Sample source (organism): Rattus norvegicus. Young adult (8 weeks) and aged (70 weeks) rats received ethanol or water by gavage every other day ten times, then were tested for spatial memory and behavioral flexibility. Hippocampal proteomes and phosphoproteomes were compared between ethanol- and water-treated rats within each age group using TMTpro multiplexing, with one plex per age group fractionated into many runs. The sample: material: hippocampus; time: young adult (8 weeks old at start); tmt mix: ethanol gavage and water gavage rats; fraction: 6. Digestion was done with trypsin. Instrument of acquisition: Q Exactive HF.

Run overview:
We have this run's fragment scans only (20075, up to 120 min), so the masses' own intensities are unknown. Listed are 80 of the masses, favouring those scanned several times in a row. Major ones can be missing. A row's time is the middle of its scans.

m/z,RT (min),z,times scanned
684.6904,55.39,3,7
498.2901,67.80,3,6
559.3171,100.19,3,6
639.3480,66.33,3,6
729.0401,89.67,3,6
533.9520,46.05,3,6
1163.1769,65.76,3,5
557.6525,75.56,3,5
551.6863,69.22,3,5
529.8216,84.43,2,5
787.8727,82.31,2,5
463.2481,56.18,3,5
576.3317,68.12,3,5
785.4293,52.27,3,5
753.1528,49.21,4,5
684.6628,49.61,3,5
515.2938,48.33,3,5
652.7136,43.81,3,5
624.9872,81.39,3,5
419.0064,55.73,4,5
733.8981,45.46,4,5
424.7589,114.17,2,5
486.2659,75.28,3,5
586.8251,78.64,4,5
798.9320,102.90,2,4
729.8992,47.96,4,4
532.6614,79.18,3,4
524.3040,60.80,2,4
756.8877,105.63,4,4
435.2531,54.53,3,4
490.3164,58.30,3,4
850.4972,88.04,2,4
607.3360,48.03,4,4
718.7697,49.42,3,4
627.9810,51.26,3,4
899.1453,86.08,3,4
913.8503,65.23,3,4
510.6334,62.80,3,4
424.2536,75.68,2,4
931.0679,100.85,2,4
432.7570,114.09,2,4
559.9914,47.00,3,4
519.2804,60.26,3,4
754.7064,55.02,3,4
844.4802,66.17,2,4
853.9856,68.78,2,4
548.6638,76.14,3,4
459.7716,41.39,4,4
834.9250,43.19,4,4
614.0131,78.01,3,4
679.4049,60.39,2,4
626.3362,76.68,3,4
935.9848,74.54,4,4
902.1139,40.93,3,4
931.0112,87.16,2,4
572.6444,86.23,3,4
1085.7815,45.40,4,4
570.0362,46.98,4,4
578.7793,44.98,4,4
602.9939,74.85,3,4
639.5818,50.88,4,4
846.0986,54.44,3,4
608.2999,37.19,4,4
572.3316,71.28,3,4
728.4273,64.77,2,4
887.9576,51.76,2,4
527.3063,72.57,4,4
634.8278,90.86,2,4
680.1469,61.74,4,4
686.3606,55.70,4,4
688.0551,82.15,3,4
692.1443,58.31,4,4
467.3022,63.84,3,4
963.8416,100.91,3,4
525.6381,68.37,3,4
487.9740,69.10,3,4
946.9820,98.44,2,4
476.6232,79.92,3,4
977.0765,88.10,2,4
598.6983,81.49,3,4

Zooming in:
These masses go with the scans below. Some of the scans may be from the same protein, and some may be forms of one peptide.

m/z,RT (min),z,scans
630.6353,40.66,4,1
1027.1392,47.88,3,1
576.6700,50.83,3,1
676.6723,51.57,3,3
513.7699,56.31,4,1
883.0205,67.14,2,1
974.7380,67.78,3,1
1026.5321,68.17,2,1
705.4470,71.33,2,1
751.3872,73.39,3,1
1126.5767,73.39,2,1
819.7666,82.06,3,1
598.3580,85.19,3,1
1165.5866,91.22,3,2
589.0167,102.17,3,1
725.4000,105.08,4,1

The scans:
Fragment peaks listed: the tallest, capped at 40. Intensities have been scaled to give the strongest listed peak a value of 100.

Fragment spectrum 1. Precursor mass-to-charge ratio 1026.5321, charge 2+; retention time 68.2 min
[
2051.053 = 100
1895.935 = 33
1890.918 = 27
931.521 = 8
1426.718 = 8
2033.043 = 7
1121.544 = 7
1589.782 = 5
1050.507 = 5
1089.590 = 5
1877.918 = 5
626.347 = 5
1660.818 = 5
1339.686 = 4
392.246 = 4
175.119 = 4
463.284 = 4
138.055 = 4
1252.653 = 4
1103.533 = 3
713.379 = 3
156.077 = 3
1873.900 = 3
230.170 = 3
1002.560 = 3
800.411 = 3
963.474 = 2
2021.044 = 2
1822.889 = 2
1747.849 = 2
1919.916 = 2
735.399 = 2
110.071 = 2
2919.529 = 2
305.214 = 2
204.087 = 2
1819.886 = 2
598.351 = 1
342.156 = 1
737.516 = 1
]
Assignment: [+304.2071]-SAYSSYSAPVSSSLSVR
Posterior probability: 99%
From: Neurofilament light polypeptide (Nefl, P19527)
Ions assigned: y1+ 175.119; cleaved tag 305.214; b1+ 392.246; b2+ 463.284; a3+ 598.351; b3+ 626.347; b4+ 713.379; y7+ 735.399; b5+ 800.411; y9+ 931.521; b6+ 963.474; y10+ 1002.560; b7+ 1050.507; y11+ 1089.590; b8-H2O+ 1103.533; b8+ 1121.544; y12+ 1252.653; y13+ 1339.686; y14+ 1426.718; y15+ 1589.782; y16+ 1660.818

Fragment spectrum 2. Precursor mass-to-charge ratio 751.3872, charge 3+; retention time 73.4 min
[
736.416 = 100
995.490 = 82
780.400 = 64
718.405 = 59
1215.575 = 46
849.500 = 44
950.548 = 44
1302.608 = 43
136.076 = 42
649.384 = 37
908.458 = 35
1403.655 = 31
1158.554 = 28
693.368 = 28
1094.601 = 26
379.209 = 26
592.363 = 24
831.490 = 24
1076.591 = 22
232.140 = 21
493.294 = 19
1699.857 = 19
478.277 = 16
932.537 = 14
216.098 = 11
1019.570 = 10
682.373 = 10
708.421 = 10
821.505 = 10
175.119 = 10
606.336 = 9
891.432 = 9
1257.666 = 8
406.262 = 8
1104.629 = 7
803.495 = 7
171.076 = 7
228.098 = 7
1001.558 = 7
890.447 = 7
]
Assignment: [+304.2071]-TSVGSITSGYSQSSQVFGR
Posterior probability: 99%
From: Neurofilament light polypeptide (Nefl, P19527)
Ions assigned: imm. Y 136.076; y1+ 175.119; int. SQ 216.098; y2+ 232.140; y3+ 379.209; b1+ 406.262; y4+ 478.277; b2+ 493.294; b3+ 592.363; y5+ 606.336; b4+ 649.384; y6+ 693.368; a5+ 708.421; b5-H2O+ 718.405; b5+ 736.416; y7+ 780.400; a6+ 821.505; b6-H2O+ 831.490; b6+ 849.500; y8-H2O+ 890.447; y8-NH3+ 891.432; y8+ 908.458; b7-H2O+ 932.537; b7+ 950.548; y9+ 995.490; b8-H2O+ 1019.570; b9-H2O+ 1076.591; b9+ 1094.601; y10+ 1158.554; y11+ 1215.575; b10+ 1257.666; y12+ 1302.608; y13+ 1403.655

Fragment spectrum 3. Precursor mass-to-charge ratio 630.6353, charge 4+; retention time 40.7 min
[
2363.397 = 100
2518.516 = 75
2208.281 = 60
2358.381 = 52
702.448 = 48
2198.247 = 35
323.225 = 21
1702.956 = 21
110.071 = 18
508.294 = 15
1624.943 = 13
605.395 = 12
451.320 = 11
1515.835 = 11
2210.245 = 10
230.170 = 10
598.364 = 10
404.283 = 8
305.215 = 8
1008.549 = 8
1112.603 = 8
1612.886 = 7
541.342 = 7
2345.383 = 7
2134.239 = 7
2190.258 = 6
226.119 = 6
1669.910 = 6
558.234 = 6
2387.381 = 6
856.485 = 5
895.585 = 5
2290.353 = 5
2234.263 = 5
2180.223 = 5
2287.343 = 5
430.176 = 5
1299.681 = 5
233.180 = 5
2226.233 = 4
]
Assignment: [+304.2071]-GTK[+304.2071]PEGETEVK[+304.2071]K[+304.2071]
Posterior probability: 60%
From: Spermatid perinuclear RNA-binding protein (Strbp, Q9JKU6), if the peptide is right
Ions assigned: cleaved tag 305.215; y1+ 451.320; b3+ 895.585; y9+ 1624.943

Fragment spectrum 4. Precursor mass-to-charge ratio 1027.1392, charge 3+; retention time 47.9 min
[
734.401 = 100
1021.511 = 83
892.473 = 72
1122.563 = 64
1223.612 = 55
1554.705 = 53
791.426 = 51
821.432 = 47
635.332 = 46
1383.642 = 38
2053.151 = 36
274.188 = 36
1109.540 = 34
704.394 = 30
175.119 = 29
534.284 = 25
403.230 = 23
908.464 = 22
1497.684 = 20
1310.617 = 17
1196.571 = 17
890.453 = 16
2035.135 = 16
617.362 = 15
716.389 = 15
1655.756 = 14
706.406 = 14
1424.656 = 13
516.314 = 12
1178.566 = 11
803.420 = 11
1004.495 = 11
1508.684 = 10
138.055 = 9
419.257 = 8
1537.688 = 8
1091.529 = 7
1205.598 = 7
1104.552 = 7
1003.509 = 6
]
Assignment: [+304.2071]-NDTVSSNSSNNTGNC[+57.0215]TTETSSTLEVR
Posterior probability: 99%
From: Spermatid perinuclear RNA-binding protein (Strbp, Q9JKU6)
Ions assigned: y1+ 175.119; y2+ 274.188; y3+ 403.230; b1+ 419.257; y4+ 516.314; b2+ 534.284; y5+ 617.362; b3+ 635.332; y6+ 704.394; a4+ 706.406; b4-H2O+ 716.389; b4+ 734.401; y7+ 791.426; b5-H2O+ 803.420; b5+ 821.432; b6-H2O+ 890.453; y8+ 892.473; b6+ 908.464; y9-H2O+ 1003.509; b7-H2O+ 1004.495; y9+ 1021.511; b8-H2O+ 1091.529; y10-H2O+ 1104.552; b8+ 1109.540; y10+ 1122.563; b9-H2O+ 1178.566; b9+ 1196.571; y11-H2O+ 1205.598; y11+ 1223.612; b10+ 1310.617; y12+ 1383.642; b11+ 1424.656; y13+ 1497.684; b12-NH3+ 1508.684; y14-NH3+ 1537.688; y14+ 1554.705; y15+ 1655.756

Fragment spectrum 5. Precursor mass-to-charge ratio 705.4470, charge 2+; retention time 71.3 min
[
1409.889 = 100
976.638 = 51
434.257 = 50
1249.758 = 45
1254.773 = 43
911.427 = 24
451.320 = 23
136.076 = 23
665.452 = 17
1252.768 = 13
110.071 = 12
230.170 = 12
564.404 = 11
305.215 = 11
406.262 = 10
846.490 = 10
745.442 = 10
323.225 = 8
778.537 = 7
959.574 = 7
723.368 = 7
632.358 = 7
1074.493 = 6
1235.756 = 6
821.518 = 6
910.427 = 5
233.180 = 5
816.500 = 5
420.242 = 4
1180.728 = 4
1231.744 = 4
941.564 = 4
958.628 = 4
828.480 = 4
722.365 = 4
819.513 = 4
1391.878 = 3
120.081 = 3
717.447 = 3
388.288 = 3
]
Assignment: [+304.2071]-EPTLTLK[+304.2071]
Posterior probability: 70%
Could also be: [+304.2071]-EPTLTIK[+304.2071], probability 30%
Mass alone cannot separate the I and L versions.
From: Spermatid perinuclear RNA-binding protein (Strbp, Q9JKU6)
Ions assigned, taking the likeliest candidate: cleaved tag 305.215; a1+ 406.262; b1+ 434.257; y1+ 451.320; y2+ 564.404; b3+ 632.358; y3+ 665.452; a4+ 717.447; b4+ 745.442; y4+ 778.537; b5-H2O+ 828.480; b5+ 846.490; b6-H2O+ 941.564; y6-H2O+ 958.628; b6+ 959.574; y6+ 976.638; precursor+ 1409.889

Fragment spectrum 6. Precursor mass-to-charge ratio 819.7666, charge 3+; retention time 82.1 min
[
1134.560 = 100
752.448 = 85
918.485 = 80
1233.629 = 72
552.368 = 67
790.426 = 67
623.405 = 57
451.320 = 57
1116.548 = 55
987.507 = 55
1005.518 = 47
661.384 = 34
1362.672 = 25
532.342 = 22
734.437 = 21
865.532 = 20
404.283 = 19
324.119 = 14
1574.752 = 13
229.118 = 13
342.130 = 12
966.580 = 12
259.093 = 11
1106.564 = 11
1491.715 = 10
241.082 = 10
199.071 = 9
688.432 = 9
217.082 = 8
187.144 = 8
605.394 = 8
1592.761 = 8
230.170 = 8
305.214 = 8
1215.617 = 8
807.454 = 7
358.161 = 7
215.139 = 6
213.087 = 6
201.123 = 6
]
Assignment: [+304.2071]-VQEEQSEVEETIEATK[+304.2071]
Posterior probability: 99%
From: Neurofilament light polypeptide (Nefl, P19527)
Ions assigned: int. TI-CO 187.144; int. SE-H2O 199.071; int. EV-CO 201.123; int. TI 215.139; int. SE 217.082; int. EV 229.118; int. EE-H2O 241.082; int. EE 259.093; cleaved tag 305.214; int. EVE 358.161; b1+ 404.283; y1+ 451.320; b2+ 532.342; y2+ 552.368; y3-H2O+ 605.394; y3+ 623.405; b3+ 661.384; y4-H2O+ 734.437; y4+ 752.448; b4+ 790.426; y5+ 865.532; b5+ 918.485; y6+ 966.580; b6-H2O+ 987.507; b6+ 1005.518; a7+ 1106.564; b7-H2O+ 1116.548; b7+ 1134.560; b8-H2O+ 1215.617; b8+ 1233.629; b9+ 1362.672; b10+ 1491.715; b11-H2O+ 1574.752; b11+ 1592.761

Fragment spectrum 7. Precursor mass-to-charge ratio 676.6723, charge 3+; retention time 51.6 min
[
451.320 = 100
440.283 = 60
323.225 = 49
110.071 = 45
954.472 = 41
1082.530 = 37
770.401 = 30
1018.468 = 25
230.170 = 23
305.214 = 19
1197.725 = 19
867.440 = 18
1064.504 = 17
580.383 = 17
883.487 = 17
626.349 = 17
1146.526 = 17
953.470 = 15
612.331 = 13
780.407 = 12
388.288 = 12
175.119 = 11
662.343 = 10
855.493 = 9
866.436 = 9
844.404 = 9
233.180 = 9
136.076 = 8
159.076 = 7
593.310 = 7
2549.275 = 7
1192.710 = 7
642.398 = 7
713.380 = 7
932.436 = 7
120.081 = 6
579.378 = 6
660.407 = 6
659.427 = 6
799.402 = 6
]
Assignment: [+304.2071]-SAYSGLQSSSYLM[+15.9949]SAR
Posterior probability: 90%
From: Neurofilament light polypeptide (Nefl, P19527)
Ions assigned: imm. Y 136.076; y1+ 175.119; cleaved tag 305.214; y5+ 593.310; b3+ 626.349; b4+ 713.380; b5+ 770.401; a6+ 855.493; y8-CH4SO+ 866.436; b6+ 883.487; y9-CH4SO+ 953.470

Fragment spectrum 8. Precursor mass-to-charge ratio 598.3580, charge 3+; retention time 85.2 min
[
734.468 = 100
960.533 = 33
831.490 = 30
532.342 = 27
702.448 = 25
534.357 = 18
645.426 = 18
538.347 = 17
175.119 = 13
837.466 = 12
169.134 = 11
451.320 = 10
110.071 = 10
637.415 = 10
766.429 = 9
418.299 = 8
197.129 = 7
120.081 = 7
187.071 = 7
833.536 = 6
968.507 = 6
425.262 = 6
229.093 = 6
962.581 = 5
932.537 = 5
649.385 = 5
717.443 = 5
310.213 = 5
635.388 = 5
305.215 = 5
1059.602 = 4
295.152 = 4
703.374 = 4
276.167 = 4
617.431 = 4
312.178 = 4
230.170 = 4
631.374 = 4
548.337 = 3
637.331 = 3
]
Assignment: [+304.2071]-LNLGEEVPVIIHR
Posterior probability: 99%
From: Ganglioside-induced differentiation-associated protein 1-like 1 (Gdap1l1, B4F774)
Ions assigned: imm. H 110.071; int. VP-CO 169.134; y1+ 175.119; int. GE 187.071; int. VP 197.129; y2-NH3+ 295.152; cleaved tag 305.215; int. PVI 310.213; y2+ 312.178; b1+ 418.299; y3+ 425.262; b2+ 532.342; y4+ 538.347; a3+ 617.431; y11++ 631.374; y5+ 637.415; b3+ 645.426; b4+ 702.448; y6-NH3+ 717.443; y6+ 734.468; b5+ 831.490; y7+ 833.536; a6+ 932.537; b6+ 960.533; y8+ 962.581; b7+ 1059.602

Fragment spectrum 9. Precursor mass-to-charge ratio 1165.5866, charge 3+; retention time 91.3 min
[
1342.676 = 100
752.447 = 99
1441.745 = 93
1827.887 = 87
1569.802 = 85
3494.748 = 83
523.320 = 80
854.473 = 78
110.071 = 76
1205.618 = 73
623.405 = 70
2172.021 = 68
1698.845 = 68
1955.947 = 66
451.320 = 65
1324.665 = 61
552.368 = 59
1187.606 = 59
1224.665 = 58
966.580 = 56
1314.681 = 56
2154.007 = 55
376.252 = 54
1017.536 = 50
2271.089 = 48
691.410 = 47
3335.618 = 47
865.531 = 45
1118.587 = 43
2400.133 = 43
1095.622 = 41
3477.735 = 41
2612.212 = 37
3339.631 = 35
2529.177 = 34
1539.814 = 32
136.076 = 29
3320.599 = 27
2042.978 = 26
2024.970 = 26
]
Compared with scan 6, the neutral mass is about 1037.46 Da heavier. The peaks in common include that scan's y1+, y2+, y3+, y4+, y5+ and y6+. Moved by the same mass: that scan's b1+ to 1441.745 (b10+ here), b2+ to 1569.802 (b11+ here), b3+ to 1698.845 (b12+ here), b4+ to 1827.887 (b13+ here), b5+ to 1955.947 (b14+ here).
Assignment: [+304.2071]-AFPAYYTSHVQEEQSEVEETIEATK[+304.2071]
Posterior probability: 99%
From: Neurofilament light polypeptide (Nefl, P19527)
Ions assigned: imm. H 110.071; imm. Y 136.076; b1+ 376.252; y1+ 451.320; b2+ 523.320; y2+ 552.368; y3+ 623.405; b4+ 691.410; y4+ 752.447; b5+ 854.473; y5+ 865.531; y6+ 966.580; b6+ 1017.536; y7+ 1095.622; b7+ 1118.587; b8-H2O+ 1187.606; b8+ 1205.618; y8+ 1224.665; a9+ 1314.681; b9-H2O+ 1324.665; b9+ 1342.676; b10+ 1441.745; y11+ 1539.814; b11+ 1569.802; b12+ 1698.845; b13+ 1827.887; b14+ 1955.947; b15-H2O+ 2024.970; b15+ 2042.978; b16-H2O+ 2154.007; b16+ 2172.021; b17+ 2271.089; b18+ 2400.133; b19+ 2529.177; b20-H2O+ 2612.212; precursor+ 3494.748

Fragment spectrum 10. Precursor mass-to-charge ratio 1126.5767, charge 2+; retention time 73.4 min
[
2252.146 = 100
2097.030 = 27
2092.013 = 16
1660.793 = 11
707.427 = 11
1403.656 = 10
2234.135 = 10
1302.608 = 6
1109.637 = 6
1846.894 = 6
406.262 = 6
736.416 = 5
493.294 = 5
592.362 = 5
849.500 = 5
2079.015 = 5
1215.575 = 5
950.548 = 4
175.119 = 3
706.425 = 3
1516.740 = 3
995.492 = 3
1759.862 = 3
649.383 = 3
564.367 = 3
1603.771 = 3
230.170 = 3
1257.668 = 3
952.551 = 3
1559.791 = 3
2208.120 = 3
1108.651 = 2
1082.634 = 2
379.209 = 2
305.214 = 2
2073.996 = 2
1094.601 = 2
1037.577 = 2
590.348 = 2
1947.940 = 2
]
The same neutral mass as scan 2, at another charge and at about the same time. The peaks in common include scan 2's b9+, b10+, y1+, y3+, y9+, y11+, y12+ and y13+.
Assignment: [+304.2071]-TSVGSITSGYSQSSQVFGR
Posterior probability: 99%
From: Neurofilament light polypeptide (Nefl, P19527)
Ions assigned: y1+ 175.119; cleaved tag 305.214; y3+ 379.209; b1+ 406.262; b2+ 493.294; a3+ 564.367; b3+ 592.362; b4+ 649.383; b5+ 736.416; b6+ 849.500; b7+ 950.548; y9+ 995.492; b8+ 1037.577; b9+ 1094.601; y11+ 1215.575; b10+ 1257.668; y12+ 1302.608; y13+ 1403.656; y14+ 1516.740; b13+ 1559.791; y15+ 1603.771; y16+ 1660.793; y17+ 1759.862; y18+ 1846.894; precursor+ 2252.146

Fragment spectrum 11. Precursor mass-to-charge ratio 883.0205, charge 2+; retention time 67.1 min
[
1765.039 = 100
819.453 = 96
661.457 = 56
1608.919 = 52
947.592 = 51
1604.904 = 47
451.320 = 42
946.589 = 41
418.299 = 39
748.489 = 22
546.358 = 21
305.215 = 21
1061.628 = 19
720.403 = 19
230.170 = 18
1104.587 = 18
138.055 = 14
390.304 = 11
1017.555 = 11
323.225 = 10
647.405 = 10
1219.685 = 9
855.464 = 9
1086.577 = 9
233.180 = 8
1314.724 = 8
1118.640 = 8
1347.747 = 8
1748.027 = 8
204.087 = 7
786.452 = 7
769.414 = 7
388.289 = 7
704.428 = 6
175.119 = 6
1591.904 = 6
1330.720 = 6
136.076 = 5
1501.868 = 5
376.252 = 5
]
Assignment: [+304.2071]-LQTGDPTSPIK[+304.2071]
Posterior probability: 99%
From: RCG42525 (Mtus2, A6K190)
Ions assigned: cleaved tag 305.215; a1+ 390.304; b1+ 418.299; y1+ 451.320; b2+ 546.358; b3+ 647.405; y3+ 661.457; b4+ 704.428; y4+ 748.489; b5+ 819.453; y6+ 946.589; b7+ 1017.555; b8-H2O+ 1086.577; b8+ 1104.587; y8+ 1118.640; y9+ 1219.685; b10+ 1314.724; y10-NH3+ 1330.720; y10+ 1347.747; precursor+ 1765.039

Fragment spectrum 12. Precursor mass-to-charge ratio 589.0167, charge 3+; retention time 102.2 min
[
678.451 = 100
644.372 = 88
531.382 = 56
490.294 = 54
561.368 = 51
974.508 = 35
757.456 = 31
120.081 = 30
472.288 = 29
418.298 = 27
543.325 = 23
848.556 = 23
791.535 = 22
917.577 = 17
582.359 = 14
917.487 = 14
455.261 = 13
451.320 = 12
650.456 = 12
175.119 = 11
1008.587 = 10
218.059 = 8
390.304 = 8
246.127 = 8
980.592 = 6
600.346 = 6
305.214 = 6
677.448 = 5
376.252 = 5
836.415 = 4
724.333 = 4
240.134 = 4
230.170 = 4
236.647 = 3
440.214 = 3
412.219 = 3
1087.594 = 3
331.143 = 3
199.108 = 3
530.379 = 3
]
Assignment: [+304.2071]-ILFIGC[+57.0215]ITAPTVR
Posterior probability: 99%
From: Phosphatidylserine synthase 1 (Ptdss1, Q5PQL5)
Ions assigned: imm. F 120.081; y1+ 175.119; int. PT 199.108; int. GC[+57.0215] 218.059; y4++ 236.647; cleaved tag 305.214; int. IGC[+57.0215] 331.143; a1+ 390.304; b1+ 418.298; y4-NH3+ 455.261; y4+ 472.288; b2+ 531.382; y5+ 543.325; y6+ 644.372; a3+ 650.456; b3+ 678.451; y7+ 757.456; b4+ 791.535; b5+ 848.556; y8+ 917.487; y9+ 974.508; a6+ 980.592; b6+ 1008.587; y10+ 1087.594

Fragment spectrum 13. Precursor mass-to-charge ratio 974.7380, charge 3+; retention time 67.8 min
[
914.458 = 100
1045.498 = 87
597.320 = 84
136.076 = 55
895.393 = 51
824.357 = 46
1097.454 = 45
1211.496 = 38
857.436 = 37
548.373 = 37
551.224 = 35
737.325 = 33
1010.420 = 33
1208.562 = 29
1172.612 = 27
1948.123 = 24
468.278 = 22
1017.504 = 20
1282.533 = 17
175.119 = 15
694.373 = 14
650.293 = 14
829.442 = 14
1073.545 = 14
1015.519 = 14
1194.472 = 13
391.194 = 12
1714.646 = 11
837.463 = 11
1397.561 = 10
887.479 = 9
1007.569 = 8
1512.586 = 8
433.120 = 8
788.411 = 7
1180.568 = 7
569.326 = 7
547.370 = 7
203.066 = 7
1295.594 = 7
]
Assignment: [+304.2071]-YEPYGMYSDDDANSDASSVC[+57.0215]SER
Posterior probability: 99%
From: Cytoplasmic linker associated protein 1 (Clasp1, F1LNQ9)
Ions assigned: imm. Y 136.076; y1+ 175.119; int. SD 203.066; y3+ 391.194; int. SDDD 433.120; b1+ 468.278; y4+ 551.224; a2+ 569.326; b2+ 597.320; y5+ 650.293; b3+ 694.373; y6+ 737.325; y7+ 824.357; a4+ 829.442; b4+ 857.436; y8+ 895.393; b5+ 914.458; y9+ 1010.420; a6+ 1017.504; b6+ 1045.498; y10+ 1097.454; a7+ 1180.568; y11-NH3+ 1194.472; b7+ 1208.562; y11+ 1211.496; y12+ 1282.533; b8+ 1295.594; y13+ 1397.561; y14+ 1512.586; y16+ 1714.646

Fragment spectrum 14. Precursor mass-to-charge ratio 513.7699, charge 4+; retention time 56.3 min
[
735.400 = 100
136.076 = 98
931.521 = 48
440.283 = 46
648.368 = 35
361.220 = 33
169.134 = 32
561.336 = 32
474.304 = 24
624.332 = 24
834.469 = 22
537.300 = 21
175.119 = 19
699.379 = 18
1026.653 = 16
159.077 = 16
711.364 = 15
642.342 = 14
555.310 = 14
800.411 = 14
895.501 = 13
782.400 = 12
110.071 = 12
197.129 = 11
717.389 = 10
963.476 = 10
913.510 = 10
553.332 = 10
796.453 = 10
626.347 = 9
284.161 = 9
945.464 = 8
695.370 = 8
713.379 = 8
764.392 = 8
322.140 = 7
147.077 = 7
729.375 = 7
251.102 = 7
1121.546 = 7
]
The same neutral mass as scan 1, at another charge, but 12 min earlier. The peaks in common include that scan's b3+, b4+, b5+, b6+, b8+, y1+, y7+ and y9+.
Assignment: [+304.2071]-SAYSSYSAPVSSSLSVR
Posterior probability: 95%
From: Neurofilament light polypeptide (Nefl, P19527)
Ions assigned: imm. Y 136.076; int. SA 159.077; int. PV-CO 169.134; y1+ 175.119; int. PV 197.129; int. YS 251.102; int. PVS 284.161; int. AYS 322.140; y3+ 361.220; y4+ 474.304; y5+ 561.336; b3+ 626.347; y6+ 648.368; b4-H2O+ 695.370; b4+ 713.379; y7-H2O+ 717.389; y7+ 735.400; b5-H2O+ 782.400; b5+ 800.411; y8+ 834.469; y9-H2O+ 913.510; y9+ 931.521; b6-H2O+ 945.464; b6+ 963.476; b8+ 1121.546

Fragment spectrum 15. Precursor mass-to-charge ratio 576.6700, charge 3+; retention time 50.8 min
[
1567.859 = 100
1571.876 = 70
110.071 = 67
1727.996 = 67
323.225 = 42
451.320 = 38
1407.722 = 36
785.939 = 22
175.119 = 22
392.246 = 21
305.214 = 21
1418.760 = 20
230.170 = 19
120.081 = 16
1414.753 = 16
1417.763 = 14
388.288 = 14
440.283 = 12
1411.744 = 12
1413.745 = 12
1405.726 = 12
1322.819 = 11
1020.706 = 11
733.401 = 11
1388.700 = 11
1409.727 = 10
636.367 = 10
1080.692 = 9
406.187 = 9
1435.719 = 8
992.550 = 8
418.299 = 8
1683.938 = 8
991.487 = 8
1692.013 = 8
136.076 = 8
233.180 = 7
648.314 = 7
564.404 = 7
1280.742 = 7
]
Assignment: [+304.2071]-K[+304.2071]TLEIEAC[+57.0215]R
Posterior probability: 65%
From: Neurofilament light polypeptide (Nefl, P19527), if the peptide is right
Ions assigned: y1+ 175.119; cleaved tag 305.214; y3+ 406.187; y5+ 648.314; y8+ 991.487; b4+ 1080.692; b6+ 1322.819; precursor+ 1727.996

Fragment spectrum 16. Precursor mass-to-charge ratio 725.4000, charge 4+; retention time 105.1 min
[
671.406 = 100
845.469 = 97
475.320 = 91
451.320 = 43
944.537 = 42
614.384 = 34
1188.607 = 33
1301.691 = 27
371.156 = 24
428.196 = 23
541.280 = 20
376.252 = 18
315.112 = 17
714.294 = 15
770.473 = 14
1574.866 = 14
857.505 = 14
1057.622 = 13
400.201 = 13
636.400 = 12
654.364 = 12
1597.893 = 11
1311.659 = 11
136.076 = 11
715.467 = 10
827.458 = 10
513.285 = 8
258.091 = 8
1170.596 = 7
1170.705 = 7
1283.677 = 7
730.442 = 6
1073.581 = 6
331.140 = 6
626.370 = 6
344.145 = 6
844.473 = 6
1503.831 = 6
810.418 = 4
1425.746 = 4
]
Assignment: [+304.2071]-AVPTGDVEDLPC[+57.0215]GLLLSSVGYK[+304.2071]
Posterior probability: 99%
From: NADPH:adrenodoxin oxidoreductase, mitochondrial (Fdxr, P56522)
Ions assigned: imm. Y 136.076; int. PC[+57.0215] 258.091; int. PC[+57.0215]G 315.112; int. DVE 344.145; int. PTGD 371.156; b1+ 376.252; int. LPC[+57.0215]G 428.196; y1+ 451.320; b2+ 475.320; int. PC[+57.0215]GLL 541.280; y2+ 614.384; int. PC[+57.0215]GLLL 654.364; y3+ 671.406; b5+ 730.442; y4+ 770.473; b6-H2O+ 827.458; b6+ 845.469; y5+ 857.505; b7+ 944.537; y7+ 1057.622; b8+ 1073.581; b9-H2O+ 1170.596; y8+ 1170.705; b9+ 1188.607; b10-H2O+ 1283.677; b10+ 1301.691; y12+ 1597.893

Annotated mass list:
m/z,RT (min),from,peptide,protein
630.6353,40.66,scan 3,[+304.2071]-GTK[+304.2071]PEGETEVK[+304.2071]K[+304.2071] (uncertain),"Strbp, if the peptide is right"
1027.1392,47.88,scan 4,[+304.2071]-NDTVSSNSSNNTGNC[+57.0215]TTETSSTLEVR,Strbp
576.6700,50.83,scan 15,[+304.2071]-K[+304.2071]TLEIEAC[+57.0215]R (uncertain),"Nefl, if the peptide is right"
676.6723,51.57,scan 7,[+304.2071]-SAYSGLQSSSYLM[+15.9949]SAR,Nefl
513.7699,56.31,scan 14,[+304.2071]-SAYSSYSAPVSSSLSVR,Nefl
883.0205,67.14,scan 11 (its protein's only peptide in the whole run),[+304.2071]-LQTGDPTSPIK[+304.2071],Mtus2 (rests on one peptide)
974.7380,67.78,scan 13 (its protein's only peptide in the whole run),[+304.2071]-YEPYGMYSDDDANSDASSVC[+57.0215]SER,Clasp1 (rests on one peptide)
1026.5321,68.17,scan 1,[+304.2071]-SAYSSYSAPVSSSLSVR,Nefl
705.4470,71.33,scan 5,[+304.2071]-EPTLTLK[+304.2071] (I or L uncertain),Strbp
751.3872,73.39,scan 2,[+304.2071]-TSVGSITSGYSQSSQVFGR,Nefl
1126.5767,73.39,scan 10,[+304.2071]-TSVGSITSGYSQSSQVFGR,Nefl
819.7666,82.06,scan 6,[+304.2071]-VQEEQSEVEETIEATK[+304.2071],Nefl
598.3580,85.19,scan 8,[+304.2071]-LNLGEEVPVIIHR,Gdap1l1
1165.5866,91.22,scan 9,[+304.2071]-AFPAYYTSHVQEEQSEVEETIEATK[+304.2071],Nefl
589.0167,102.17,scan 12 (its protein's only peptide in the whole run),[+304.2071]-ILFIGC[+57.0215]ITAPTVR,Ptdss1 (rests on one peptide)
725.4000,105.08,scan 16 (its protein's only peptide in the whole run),[+304.2071]-AVPTGDVEDLPC[+57.0215]GLLLSSVGYK[+304.2071],Fdxr (rests on one peptide)

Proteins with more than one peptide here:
- Scans 1, 2, 6, 7, 9, 10 and 14: 5 peptides of Neurofilament light polypeptide (Nefl, P19527). These scans cover residues 38-54 and 404-463 of its 542 residues. Scan 15 may belong here too.
- Scans 4 and 5: 2 peptides of Spermatid perinuclear RNA-binding protein (Strbp, Q9JKU6). These scans cover residues 155-161 and 476-501 of its 671 residues. Scan 3 may belong here too.